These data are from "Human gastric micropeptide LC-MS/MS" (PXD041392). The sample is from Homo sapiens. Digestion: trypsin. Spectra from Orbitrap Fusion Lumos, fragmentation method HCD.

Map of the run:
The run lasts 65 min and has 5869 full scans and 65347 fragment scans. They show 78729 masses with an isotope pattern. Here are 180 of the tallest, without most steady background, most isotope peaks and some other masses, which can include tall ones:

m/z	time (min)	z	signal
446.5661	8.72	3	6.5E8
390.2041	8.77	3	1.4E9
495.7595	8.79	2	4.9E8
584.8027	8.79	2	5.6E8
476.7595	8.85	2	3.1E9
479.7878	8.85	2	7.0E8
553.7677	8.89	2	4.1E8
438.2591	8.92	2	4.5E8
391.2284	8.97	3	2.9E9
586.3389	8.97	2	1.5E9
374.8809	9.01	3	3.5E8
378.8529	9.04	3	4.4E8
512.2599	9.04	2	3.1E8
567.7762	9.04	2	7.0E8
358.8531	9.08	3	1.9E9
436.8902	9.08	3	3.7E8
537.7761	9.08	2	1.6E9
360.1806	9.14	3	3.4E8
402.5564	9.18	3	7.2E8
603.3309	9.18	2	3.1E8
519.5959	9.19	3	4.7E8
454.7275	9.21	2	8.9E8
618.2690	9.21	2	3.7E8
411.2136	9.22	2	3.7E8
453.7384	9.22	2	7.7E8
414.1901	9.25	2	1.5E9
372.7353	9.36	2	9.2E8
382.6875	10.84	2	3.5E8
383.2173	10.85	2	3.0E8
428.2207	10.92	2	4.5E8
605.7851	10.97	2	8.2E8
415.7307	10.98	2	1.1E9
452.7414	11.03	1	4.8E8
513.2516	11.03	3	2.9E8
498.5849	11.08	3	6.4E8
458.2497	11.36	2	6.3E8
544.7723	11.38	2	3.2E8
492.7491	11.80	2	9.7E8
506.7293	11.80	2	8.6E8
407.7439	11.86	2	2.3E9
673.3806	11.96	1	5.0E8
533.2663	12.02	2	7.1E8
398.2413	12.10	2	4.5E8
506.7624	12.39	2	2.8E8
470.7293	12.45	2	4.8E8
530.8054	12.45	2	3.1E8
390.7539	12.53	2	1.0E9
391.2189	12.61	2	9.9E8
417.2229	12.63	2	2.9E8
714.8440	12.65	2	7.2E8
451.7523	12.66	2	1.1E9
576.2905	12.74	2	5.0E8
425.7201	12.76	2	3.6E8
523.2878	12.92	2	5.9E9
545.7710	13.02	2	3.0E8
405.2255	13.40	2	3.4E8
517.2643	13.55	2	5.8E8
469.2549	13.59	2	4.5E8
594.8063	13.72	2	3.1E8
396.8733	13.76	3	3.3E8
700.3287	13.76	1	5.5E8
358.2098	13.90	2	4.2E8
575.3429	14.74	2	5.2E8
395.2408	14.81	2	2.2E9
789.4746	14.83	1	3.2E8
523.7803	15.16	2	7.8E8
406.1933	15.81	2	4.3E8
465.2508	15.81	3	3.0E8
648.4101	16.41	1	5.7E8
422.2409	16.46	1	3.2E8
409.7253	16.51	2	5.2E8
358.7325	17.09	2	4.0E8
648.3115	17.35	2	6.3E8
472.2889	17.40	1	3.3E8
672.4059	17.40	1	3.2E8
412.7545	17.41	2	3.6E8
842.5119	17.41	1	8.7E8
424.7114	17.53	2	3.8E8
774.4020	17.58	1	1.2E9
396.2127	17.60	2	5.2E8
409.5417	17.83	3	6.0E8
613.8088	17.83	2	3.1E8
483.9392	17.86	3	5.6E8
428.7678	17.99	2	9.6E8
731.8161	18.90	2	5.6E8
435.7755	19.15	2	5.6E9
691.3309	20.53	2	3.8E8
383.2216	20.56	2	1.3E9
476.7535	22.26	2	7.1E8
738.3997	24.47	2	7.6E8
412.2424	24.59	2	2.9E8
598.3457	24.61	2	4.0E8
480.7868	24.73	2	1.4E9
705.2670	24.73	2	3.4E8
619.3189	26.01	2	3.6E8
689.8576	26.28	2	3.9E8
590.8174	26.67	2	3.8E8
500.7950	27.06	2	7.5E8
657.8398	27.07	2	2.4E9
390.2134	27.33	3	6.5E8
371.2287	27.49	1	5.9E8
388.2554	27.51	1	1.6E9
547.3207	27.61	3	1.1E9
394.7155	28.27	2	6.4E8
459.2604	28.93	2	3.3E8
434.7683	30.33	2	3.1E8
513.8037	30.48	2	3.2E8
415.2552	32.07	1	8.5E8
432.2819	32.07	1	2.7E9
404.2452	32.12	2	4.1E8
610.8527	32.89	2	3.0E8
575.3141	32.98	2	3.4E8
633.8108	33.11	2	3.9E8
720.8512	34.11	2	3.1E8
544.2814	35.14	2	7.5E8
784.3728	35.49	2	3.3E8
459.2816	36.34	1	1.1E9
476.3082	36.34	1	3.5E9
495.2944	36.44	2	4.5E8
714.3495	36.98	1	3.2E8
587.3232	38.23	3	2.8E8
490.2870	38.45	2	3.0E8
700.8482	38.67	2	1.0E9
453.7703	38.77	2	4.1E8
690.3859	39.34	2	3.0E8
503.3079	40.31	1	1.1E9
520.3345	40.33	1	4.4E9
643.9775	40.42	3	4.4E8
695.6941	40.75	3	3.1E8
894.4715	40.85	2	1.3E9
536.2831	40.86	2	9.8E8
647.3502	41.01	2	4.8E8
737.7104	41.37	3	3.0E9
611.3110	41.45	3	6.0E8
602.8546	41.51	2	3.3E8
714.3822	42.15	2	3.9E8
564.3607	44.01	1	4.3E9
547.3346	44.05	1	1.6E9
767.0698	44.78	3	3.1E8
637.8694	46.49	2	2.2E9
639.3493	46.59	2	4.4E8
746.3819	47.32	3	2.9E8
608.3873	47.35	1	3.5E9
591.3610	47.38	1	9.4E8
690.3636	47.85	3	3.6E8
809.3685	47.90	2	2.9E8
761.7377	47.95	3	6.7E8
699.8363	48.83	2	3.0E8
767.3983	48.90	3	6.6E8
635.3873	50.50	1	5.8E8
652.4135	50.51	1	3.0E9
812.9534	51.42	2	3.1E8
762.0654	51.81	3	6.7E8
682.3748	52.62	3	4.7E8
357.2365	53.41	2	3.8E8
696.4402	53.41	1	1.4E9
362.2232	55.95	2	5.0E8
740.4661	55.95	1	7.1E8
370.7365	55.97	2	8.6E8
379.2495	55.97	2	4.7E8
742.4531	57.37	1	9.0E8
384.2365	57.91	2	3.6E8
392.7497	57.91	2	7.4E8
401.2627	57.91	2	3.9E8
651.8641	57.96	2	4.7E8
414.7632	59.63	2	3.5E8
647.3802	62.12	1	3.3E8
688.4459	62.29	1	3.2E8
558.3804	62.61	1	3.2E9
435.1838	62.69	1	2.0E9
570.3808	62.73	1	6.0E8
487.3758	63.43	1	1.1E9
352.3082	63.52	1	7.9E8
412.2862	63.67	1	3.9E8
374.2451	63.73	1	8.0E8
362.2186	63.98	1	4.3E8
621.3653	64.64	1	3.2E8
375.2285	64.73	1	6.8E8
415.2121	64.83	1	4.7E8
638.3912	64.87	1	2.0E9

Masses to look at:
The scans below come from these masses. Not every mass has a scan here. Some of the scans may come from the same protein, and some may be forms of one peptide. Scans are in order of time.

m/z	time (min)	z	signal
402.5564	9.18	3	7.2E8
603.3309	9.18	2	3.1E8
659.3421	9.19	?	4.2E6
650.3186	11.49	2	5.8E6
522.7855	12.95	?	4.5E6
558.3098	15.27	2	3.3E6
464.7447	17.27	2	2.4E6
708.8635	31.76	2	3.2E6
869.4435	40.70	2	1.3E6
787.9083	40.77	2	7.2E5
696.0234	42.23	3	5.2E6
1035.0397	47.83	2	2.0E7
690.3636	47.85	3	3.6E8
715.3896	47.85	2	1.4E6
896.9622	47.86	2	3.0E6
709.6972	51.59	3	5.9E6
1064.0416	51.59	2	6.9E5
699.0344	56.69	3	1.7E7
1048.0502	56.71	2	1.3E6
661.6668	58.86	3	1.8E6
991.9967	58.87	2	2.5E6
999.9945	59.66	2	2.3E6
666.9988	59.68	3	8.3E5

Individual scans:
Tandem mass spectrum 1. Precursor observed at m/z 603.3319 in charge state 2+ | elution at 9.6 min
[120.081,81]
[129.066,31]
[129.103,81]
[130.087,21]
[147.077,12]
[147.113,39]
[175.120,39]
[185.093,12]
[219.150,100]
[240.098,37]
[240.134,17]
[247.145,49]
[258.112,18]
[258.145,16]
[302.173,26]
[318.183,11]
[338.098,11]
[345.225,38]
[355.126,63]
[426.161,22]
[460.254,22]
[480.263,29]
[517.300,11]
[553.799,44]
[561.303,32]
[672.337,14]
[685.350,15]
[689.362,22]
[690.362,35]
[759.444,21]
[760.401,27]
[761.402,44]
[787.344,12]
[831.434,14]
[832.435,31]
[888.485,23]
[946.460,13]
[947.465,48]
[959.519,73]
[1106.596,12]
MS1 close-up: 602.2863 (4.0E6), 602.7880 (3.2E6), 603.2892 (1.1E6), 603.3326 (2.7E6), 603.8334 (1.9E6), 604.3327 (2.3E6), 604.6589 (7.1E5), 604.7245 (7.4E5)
Peptide matches: {"VFAENKEIQK": "99%"}
What each peak is: a2 (219.15) | y1-18 (129.10) | immonium F (120.08) | y8 (959.52) | b2 (247.15) | y9^2+ (553.80) | y1 (147.11) | y8^2+ (480.26) | y7 (888.49) | b6 (689.36) | y6 (759.44) | y1-17 (130.09) | y2-17 (258.15) | b6-17 (672.34) | y9 (1106.60) | y4 (517.30) | b3 (318.18)
Probably mixed in: EQDAAQTDGLR (2+, m/z 602.29): y1 (175.12) | b2 (258.11) | y3 (345.23) | y4 (460.25) | y5 (561.30) | y7 (760.40) | y8 (831.43) | y9 (946.46)

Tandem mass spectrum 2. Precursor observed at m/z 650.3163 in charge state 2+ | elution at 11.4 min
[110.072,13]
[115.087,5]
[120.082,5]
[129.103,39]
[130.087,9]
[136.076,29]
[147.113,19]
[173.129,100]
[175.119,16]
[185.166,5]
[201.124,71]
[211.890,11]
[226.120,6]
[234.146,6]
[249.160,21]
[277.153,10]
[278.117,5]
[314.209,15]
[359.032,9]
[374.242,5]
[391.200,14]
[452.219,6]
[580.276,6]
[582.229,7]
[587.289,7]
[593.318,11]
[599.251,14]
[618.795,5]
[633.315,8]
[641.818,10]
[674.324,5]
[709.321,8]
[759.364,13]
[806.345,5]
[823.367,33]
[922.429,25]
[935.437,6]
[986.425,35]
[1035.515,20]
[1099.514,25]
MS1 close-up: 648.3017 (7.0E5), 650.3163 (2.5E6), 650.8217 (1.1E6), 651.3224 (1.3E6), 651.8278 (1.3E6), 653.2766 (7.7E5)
Peptide matches: {"TVIYNEQM(+15.99)ASK": "99%"}
What each peak is: a2 (173.13) | b2 (201.12) | y1-18 (129.10) | y8 (986.43) | y7 (823.37) | immonium Y (136.08) | y9 (1099.51) | y8-64 (922.43) | y9-64 (1035.52) | y1 (147.11) | b3 (314.21) | int IYN (391.20) | y7-64 (759.36) | y1-17 (130.09) | y6 (709.32) | y4 (452.22) | y2 (234.15) | y5 (580.28) | y7-17 (806.35) | int YN (278.12)

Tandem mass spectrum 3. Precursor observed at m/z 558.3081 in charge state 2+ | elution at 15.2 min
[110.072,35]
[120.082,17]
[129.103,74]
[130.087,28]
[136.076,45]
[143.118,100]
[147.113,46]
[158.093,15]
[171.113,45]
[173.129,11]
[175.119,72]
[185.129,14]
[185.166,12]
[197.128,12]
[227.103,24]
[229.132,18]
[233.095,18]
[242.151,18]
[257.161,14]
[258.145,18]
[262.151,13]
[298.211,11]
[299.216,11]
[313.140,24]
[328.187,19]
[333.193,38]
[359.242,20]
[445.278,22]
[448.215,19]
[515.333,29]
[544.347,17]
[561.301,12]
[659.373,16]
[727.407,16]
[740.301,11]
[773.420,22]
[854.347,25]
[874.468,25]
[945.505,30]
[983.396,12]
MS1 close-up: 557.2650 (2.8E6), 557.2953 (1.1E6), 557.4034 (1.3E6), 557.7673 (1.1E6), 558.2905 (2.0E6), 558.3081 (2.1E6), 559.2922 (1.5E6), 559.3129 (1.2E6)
Peptide matches: {"GIATNDVGIQK": "99%"}
What each peak is: a2 (143.12) | y1-18 (129.10) | y1 (147.11) | b2 (171.11) | y9 (945.51) | y1-17 (130.09) | y8 (874.47) | y7 (773.42) | y4 (445.28) | b3 (242.15) | y2-17 (258.15) | y5 (544.35) | y6 (659.37) | y2-18 (257.16)

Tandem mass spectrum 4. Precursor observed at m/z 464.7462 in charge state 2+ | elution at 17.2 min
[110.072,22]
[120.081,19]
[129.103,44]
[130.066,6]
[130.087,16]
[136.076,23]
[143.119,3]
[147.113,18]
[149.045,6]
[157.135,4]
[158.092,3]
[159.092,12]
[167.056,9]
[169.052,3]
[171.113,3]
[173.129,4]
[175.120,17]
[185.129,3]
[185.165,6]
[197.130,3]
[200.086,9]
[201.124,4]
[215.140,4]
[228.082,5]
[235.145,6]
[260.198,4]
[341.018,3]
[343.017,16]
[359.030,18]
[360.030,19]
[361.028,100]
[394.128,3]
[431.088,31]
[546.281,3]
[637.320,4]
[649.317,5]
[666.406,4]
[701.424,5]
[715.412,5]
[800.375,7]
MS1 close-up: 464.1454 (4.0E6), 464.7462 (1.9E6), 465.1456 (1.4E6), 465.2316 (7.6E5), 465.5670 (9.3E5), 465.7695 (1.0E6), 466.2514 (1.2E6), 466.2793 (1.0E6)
Peptide matches: {"KYDDFLK": "75%"}
What each peak is: y1-18 (129.10) | immonium Y (136.08) | immonium F (120.08) | y1 (147.11) | y1-17 (130.09) | y6 (800.38) | y5 (637.32) | y2 (260.20)

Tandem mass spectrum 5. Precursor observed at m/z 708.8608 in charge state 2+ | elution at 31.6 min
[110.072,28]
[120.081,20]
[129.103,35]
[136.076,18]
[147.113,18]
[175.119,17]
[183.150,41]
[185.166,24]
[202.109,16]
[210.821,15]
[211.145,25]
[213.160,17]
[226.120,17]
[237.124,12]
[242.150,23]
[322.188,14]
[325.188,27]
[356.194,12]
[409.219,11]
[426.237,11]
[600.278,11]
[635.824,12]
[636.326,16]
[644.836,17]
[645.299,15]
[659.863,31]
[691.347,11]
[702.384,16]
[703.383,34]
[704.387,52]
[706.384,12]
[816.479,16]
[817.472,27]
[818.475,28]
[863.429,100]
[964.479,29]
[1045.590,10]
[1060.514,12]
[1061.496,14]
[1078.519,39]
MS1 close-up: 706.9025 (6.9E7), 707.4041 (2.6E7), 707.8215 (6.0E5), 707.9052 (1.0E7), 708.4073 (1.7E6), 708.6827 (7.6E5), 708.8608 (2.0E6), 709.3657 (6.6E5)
Peptide matches: {"GAPLNTPVTEDRF": "99%"}
What each peak is: y7 (863.43) | y9 (1078.52) | y8 (964.48) | int PLN (325.19) | immonium F (120.08) | b3 (226.12) | y11^2+ (644.84) | y11-17^2+ (636.33) | y9-17 (1061.50) | y2 (322.19) | y9-18 (1060.51) | y11-18^2+ (635.82) | int PLNT (426.24)

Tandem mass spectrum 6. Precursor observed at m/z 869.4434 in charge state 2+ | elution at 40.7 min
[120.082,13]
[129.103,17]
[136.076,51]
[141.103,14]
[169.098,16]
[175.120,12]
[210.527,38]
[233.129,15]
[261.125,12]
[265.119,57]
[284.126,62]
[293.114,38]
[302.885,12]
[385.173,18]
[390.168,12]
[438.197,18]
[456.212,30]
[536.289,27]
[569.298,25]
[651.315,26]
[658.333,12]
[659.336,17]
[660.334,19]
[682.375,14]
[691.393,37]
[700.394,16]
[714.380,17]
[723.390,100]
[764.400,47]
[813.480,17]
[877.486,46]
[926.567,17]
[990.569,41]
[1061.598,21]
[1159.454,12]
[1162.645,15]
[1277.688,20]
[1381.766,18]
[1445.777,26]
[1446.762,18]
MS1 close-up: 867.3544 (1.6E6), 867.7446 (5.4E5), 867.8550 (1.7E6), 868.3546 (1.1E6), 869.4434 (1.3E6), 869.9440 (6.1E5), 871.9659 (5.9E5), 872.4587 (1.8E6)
Peptide matches: {"YEPADTALLLDNM(+15.99)KK": "99%"}
What each peak is: y13^2+ (723.39) | int PAD (284.13) | a2 (265.12) | immonium Y (136.08) | y6 (764.40) | y7 (877.49) | y8 (990.57) | b2 (293.11) | y13-64^2+ (691.39) | int PADTA (456.21) | y4 (536.29) | y13 (1445.78) | y5 (651.32) | int PADTAL (569.30) | y9 (1061.60) | y11 (1277.69) | y13-64 (1381.77) | int PADT (385.17) | y8-64 (926.57) | y1-18 (129.10) | y13-18^2+ (714.38) | int PA (169.10) | y10 (1162.65) | int PA-28 (141.10) | b3 (390.17)

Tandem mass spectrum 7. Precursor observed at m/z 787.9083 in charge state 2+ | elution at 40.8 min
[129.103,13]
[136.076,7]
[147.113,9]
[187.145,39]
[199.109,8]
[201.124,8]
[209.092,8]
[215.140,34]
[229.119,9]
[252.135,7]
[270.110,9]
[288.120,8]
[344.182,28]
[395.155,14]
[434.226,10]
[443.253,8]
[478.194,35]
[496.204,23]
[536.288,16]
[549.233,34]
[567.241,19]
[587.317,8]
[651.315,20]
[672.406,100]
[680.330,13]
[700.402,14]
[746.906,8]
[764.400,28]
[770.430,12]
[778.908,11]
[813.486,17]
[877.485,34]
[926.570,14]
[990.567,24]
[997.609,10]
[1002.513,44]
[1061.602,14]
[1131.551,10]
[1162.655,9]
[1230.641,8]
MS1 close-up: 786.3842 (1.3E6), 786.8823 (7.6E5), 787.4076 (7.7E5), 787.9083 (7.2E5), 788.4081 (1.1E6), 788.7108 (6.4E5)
Compared with scan 6, this peptide measures about 163.07 Da lighter. Shared peaks include scan 6's y4, y5, y6, y7, y8, y9 and y10.
Peptide matches: {"EPADTALLLDNM(+15.99)KK": "99%"}
What each peak is: y7 (877.49) | y6 (764.40) | y8 (990.57) | b5-18 (496.20) | y5 (651.32) | b6-18 (567.24) | y7-64 (813.49) | y4 (536.29) | y9 (1061.60) | y8-64 (926.57) | y6-64 (700.40) | b4-18 (395.16) | b7-18 (680.33) | y1-18 (129.10) | precursor-18^2+ (778.91) | y9-64 (997.61) | y1 (147.11) | y10 (1162.66) | int ADT-18 (270.11) | a2 (199.11) | b2-18 (209.09) | int ADT (288.12) | y5-64 (587.32)

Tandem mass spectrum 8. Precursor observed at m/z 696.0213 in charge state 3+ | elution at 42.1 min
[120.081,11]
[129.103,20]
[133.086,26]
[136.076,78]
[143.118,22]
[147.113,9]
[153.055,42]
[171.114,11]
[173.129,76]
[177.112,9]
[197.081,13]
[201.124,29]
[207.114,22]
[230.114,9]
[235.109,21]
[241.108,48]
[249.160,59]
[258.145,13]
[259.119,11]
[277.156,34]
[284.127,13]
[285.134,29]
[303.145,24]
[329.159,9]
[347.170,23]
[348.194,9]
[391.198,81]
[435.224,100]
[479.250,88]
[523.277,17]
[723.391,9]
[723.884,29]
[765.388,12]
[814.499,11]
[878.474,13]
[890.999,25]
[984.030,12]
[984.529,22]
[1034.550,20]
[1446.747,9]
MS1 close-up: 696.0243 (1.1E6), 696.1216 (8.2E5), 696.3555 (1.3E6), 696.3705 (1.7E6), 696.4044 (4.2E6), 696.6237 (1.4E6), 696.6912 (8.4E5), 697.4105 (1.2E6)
Peptide matches: {"LYAYEPADTALLLDN(+0.98)M(+15.99)KK": "85%"}
What each peak is: immonium Y (136.08) | a2 (249.16) | b2 (277.16) | y13^2+ (723.88) | y1-18 (129.10) | y9-17^2+ (523.28) | int PAD (284.13) | y7 (878.47) | y6 (765.39) | b3 (348.19) | y13 (1446.75) | y1 (147.11)

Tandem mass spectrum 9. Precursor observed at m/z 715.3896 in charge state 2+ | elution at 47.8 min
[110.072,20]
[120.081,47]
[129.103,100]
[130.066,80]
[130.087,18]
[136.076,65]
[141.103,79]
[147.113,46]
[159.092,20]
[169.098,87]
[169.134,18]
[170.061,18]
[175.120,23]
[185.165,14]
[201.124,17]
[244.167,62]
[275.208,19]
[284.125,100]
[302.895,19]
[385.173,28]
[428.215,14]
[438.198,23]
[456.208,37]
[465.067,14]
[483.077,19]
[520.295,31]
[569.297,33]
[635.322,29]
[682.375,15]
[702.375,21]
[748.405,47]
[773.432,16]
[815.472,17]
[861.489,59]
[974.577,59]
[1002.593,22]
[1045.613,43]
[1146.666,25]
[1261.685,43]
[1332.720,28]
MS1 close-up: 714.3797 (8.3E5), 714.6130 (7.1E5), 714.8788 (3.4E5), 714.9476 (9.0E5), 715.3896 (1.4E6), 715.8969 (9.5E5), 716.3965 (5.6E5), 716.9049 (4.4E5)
Peptide matches: {"PADTALLLDNMKK": "99%"}
What each peak is: y1-18 (129.10) | b3 (284.13) | b2 (169.10) | a2 (141.10) | y8 (974.58) | y7 (861.49) | y6 (748.41) | y1 (147.11) | y11 (1261.69) | y9 (1045.61) | b5 (456.21) | b6 (569.30) | y4 (520.30) | y5 (635.32) | y12 (1332.72) | b4 (385.17) | y10 (1146.67) | b5-18 (438.20) | y2 (275.21) | y1-17 (130.09) | b7 (682.38) | a5 (428.22)

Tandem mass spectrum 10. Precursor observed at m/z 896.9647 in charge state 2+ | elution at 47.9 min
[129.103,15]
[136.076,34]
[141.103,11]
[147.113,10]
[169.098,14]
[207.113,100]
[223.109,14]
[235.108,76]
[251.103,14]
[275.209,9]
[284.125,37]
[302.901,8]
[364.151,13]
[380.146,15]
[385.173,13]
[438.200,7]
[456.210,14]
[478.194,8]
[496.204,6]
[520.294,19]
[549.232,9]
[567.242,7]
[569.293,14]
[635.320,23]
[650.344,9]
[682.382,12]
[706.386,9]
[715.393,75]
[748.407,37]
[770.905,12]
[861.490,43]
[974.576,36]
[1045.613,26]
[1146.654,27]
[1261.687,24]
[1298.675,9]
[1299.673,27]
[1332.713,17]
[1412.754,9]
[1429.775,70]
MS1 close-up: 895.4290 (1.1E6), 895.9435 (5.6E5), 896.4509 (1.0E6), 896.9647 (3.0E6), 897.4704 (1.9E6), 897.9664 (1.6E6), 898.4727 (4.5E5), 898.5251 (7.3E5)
Relative to scan 9, this peptide measures about 363.15 Da heavier. The two peak together, so the shorter may have broken off the longer in the ion source. Recurring here: that scan's y5, y6, y7, y8, y9, y10, y11 and y12.
Peptide matches: {"AYEPADTALLLDNMKK": "99%"}
What each peak is: a2 (207.11) | b2 (235.11) | y13^2+ (715.39) | y13 (1429.78) | y7 (861.49) | y6 (748.41) | int PAD (284.13) | y8 (974.58) | immonium Y (136.08) | y10 (1146.65) | y9 (1045.61) | y11 (1261.69) | y5 (635.32) | y4 (520.29) | y12 (1332.71) | y1-18 (129.10) | int PADTAL (569.29) | int PA (169.10) | int PADTA (456.21) | b3 (364.15) | int PADT (385.17) | y14-18^2+ (770.91) | int PA-28 (141.10) | y1 (147.11) | y2 (275.21) | y13-18^2+ (706.39) | y13-17 (1412.75)

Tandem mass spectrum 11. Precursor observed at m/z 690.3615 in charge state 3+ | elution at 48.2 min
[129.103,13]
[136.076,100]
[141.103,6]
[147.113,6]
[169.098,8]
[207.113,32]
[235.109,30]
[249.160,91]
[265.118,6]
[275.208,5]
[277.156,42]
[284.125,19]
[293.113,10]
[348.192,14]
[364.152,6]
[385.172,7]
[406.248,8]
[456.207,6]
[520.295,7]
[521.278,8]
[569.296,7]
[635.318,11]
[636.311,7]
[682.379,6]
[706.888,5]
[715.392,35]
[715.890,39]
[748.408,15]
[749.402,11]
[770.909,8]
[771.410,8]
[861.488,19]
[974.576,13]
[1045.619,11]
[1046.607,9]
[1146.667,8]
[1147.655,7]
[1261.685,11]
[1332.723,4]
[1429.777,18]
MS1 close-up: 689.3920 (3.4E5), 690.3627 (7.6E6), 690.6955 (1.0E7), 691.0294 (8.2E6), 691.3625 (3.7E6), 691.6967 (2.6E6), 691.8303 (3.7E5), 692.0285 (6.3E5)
Compared with scan 10, this peptide measures about 276.15 Da heavier. The two peak together, so the shorter may have broken off the longer in the ion source. Recurring here: that scan's y7, y8, y9, y10, y11, y12, y13 and y13^2+.
Peptide matches: {"LYAYEPADTALLLDNMKK": "99%"}
What each peak is: immonium Y (136.08) | a2 (249.16) | b2 (277.16) | y13^2+ iso1 (715.89) | y13^2+ (715.39) | int YA-28 (207.11) | int YA (235.11) | int PAD (284.13) | y7 (861.49) | y13 (1429.78) | y6 (748.41) | b3 (348.19) | y1-18 (129.10) | y8 (974.58) | y11 (1261.69) | y5 (635.32) | y9 (1045.62) | int YE (293.11) | y14-17^2+ (771.41) | y10 (1146.67) | y3 (406.25) | int PA (169.10) | y14-18^2+ (770.91) | y4 (520.30) | int PADTAL (569.30) | int PADT (385.17) | y1 (147.11) | int AYE (364.15) | int PA-28 (141.10) | int YE-28 (265.12) | int PADTA (456.21) | y13-17^2+ (706.89) | y2 (275.21) | y12 (1332.72)

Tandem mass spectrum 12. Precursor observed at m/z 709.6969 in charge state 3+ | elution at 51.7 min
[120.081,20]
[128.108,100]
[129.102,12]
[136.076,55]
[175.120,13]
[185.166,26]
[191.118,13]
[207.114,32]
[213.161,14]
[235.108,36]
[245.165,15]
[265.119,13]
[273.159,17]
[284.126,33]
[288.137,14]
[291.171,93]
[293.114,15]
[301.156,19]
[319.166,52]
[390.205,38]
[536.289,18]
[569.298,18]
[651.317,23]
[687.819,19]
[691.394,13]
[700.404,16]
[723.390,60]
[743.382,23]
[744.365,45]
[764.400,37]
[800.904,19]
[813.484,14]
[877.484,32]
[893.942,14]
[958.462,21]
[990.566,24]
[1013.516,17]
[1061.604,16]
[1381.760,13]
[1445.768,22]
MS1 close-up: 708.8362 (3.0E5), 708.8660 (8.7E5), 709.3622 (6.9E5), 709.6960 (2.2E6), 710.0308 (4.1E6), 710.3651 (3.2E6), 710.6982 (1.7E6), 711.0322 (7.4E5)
Relative to scan 6, this peptide measures about 389.20 Da heavier. Recurring here: scan 6's y4, y5, y6, y7, y8, y9, y13 and y13^2+.
Peptide matches: {"(+42.01)-LYAYEPADTALLLDNM(+15.99)KK": "85%"}
What each peak is: a1 (128.11) | a2 (291.17) | y13^2+ (723.39) | immonium Y (136.08) | b2 (319.17) | b3 (390.21) | y6 (764.40) | int YA (235.11) | int PAD (284.13) | int YA-28 (207.11) | y7 (877.48) | y8 (990.57) | y5 (651.32) | y13 (1445.77) | b2-18 (301.16) | int PADTAL (569.30) | y4 (536.29) | y6-64 (700.40) | y9 (1061.60) | int YE (293.11) | y7-64 (813.48) | int YE-28 (265.12) | y13-64^2+ (691.39) | y1-18 (129.10)

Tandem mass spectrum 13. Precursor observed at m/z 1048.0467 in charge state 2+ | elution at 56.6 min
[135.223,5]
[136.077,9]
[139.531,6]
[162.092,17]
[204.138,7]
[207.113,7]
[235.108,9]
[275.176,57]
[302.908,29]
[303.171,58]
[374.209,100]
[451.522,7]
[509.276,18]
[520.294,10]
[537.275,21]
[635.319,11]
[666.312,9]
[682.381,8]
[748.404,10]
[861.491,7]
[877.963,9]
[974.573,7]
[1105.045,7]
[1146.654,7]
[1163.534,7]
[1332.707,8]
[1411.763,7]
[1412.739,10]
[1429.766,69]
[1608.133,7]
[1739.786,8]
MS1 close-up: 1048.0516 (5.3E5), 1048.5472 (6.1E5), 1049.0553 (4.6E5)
Compared with scan 11, the neutral mass is about 26.02 Da heavier. The peaks in common include scan 11's y4, y5, y6, y7, y8, y10, y12 and y13. Shifted by that mass: scan 11's b2 to 303.17, b3 to 374.21.
Peptide matches: {"(+26.02)-LYAYEPADTALLLDNMKK": "90%"}
What each peak is: b3 (374.21) | y13 (1429.77) | b2 (303.17) | a2 (275.18) | b4 (537.28) | a4 (509.28) | y5 (635.32) | y13-17 (1412.74) | y4 (520.29) | y6 (748.40) | immonium Y (136.08) | b5 (666.31) | int YA (235.11) | y12 (1332.71) | y10 (1146.65) | y8 (974.57) | int YA-28 (207.11) | y7 (861.49) | y13-18 (1411.76)

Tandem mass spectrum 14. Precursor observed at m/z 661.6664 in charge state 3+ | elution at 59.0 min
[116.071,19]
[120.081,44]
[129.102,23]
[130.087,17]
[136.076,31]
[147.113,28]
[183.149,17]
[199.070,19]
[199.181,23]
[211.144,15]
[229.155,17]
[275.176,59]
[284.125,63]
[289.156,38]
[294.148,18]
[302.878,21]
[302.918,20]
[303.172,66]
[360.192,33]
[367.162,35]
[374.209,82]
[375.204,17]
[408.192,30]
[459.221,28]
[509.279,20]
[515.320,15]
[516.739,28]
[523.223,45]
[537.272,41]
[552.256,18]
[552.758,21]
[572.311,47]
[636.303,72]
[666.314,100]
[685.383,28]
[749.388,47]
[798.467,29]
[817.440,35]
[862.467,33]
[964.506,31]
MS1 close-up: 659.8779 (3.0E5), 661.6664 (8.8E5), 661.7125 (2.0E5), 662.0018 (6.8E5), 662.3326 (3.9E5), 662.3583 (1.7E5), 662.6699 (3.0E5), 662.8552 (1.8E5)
Relative to scan 13, the neutral mass is about 112.10 Da lighter. Shared peaks include that scan's b2, b3, b4 and b5. Moved by the same mass: that scan's y4 to 408.19 (y3 here), y5 to 523.22 (y4 here), y6 to 636.30 (y5 here), y7 to 749.39 (y6 here), y8 to 862.47 (y7 here).
Peptide matches: {"(+26.02)-LYAYEPADTALLLDNM(+15.99)K": "90%"}
What each peak is: b5 (666.31) | b3 (374.21) | y5 (636.30) | b2 (303.17) | int PAD (284.13) | a2 (275.18) | y6 (749.39) | y4 (523.22) | b4 (537.27) | y7 (862.47) | immonium Y (136.08) | y3 (408.19) | y1 (147.11) | y4-64 (459.22) | y1-18 (129.10) | a4 (509.28) | y2 (294.15) | y1-17 (130.09)

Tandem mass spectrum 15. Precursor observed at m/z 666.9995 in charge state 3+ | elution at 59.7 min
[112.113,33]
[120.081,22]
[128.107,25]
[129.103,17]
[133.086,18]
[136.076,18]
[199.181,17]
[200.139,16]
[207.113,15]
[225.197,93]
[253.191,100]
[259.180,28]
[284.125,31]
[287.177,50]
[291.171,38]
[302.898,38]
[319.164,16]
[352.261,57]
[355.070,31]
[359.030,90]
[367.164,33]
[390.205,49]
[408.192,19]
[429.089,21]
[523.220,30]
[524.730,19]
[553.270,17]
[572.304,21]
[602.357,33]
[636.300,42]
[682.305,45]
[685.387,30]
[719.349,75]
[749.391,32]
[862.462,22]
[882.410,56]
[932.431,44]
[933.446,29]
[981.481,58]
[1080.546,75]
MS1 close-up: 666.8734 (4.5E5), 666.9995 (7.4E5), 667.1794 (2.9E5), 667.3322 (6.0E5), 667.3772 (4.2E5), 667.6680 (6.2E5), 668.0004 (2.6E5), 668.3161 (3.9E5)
Relative to scan 12, this peptide measures about 128.09 Da lighter. The peaks in common include scan 12's b2 and b3. Moved by the same mass: that scan's y4 to 408.19 (y3 here), y5 to 523.22 (y4 here), y6 to 636.30 (y5 here), y7 to 749.39 (y6 here), y8 to 862.46 (y7 here).
Peptide matches: {"(+42.01)-LYAYEPADTALLLDNM(+15.99)K": "90%"}
What each peak is: b3 (390.21) | b5 (682.31) | y5 (636.30) | a2 (291.17) | y6 (749.39) | int PAD (284.13) | y4 (523.22) | y6-64 (685.39) | a1 (128.11) | y7 (862.46) | y5-64 (572.30) | y3 (408.19) | immonium Y (136.08) | y1-18 (129.10) | b4 (553.27) | b2 (319.16)

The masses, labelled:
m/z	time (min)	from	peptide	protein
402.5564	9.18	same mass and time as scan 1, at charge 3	VFAENKEIQK	AGR2
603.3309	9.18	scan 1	VFAENKEIQK	AGR2
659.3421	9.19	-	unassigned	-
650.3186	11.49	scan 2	TVIYNEQM(+15.99)ASK	TMT1A
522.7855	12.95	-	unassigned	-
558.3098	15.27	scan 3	GIATNDVGIQK	ETFDH
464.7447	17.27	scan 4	KYDDFLK (uncertain)	ARHGAP1, if the peptide is right
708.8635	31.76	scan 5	GAPLNTPVTEDRF	ETFDH
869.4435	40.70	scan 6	YEPADTALLLDNM(+15.99)KK	AGR2
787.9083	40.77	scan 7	EPADTALLLDNM(+15.99)KK	AGR2
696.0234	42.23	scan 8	LYAYEPADTALLLDN(+0.98)M(+15.99)KK	AGR2
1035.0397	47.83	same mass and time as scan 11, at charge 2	LYAYEPADTALLLDNMKK	AGR2
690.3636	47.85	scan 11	LYAYEPADTALLLDNMKK	AGR2
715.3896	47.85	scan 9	PADTALLLDNMKK	AGR2
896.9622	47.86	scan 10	AYEPADTALLLDNMKK	AGR2
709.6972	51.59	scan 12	(+42.01)-LYAYEPADTALLLDNM(+15.99)KK	AGR2
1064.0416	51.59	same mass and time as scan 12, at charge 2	(+42.01)-LYAYEPADTALLLDNM(+15.99)KK	AGR2
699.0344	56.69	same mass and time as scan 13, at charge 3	(+26.02)-LYAYEPADTALLLDNMKK	AGR2
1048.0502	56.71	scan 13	(+26.02)-LYAYEPADTALLLDNMKK	AGR2
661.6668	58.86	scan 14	(+26.02)-LYAYEPADTALLLDNM(+15.99)K	AGR2
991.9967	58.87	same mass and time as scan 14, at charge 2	(+26.02)-LYAYEPADTALLLDNM(+15.99)K	AGR2
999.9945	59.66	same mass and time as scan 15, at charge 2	(+42.01)-LYAYEPADTALLLDNM(+15.99)K	AGR2
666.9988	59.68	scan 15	(+42.01)-LYAYEPADTALLLDNM(+15.99)K	AGR2

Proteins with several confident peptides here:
- Scans 1, 6, 7, 8, 9, 10, 11, 12, 13, 14 and 15: 7 peptides of Anterior gradient protein 2 homolog (AGR2, O95994). These scans cover residues 90-99 and 149-166 of its 175 residues.
- Scans 3 and 5: 2 peptides of Electron transfer flavoprotein-ubiquinone oxidoreductase, mitochondrial (ETFDH, Q16134). These scans cover residues 135-147 and 213-223 of its 617 residues.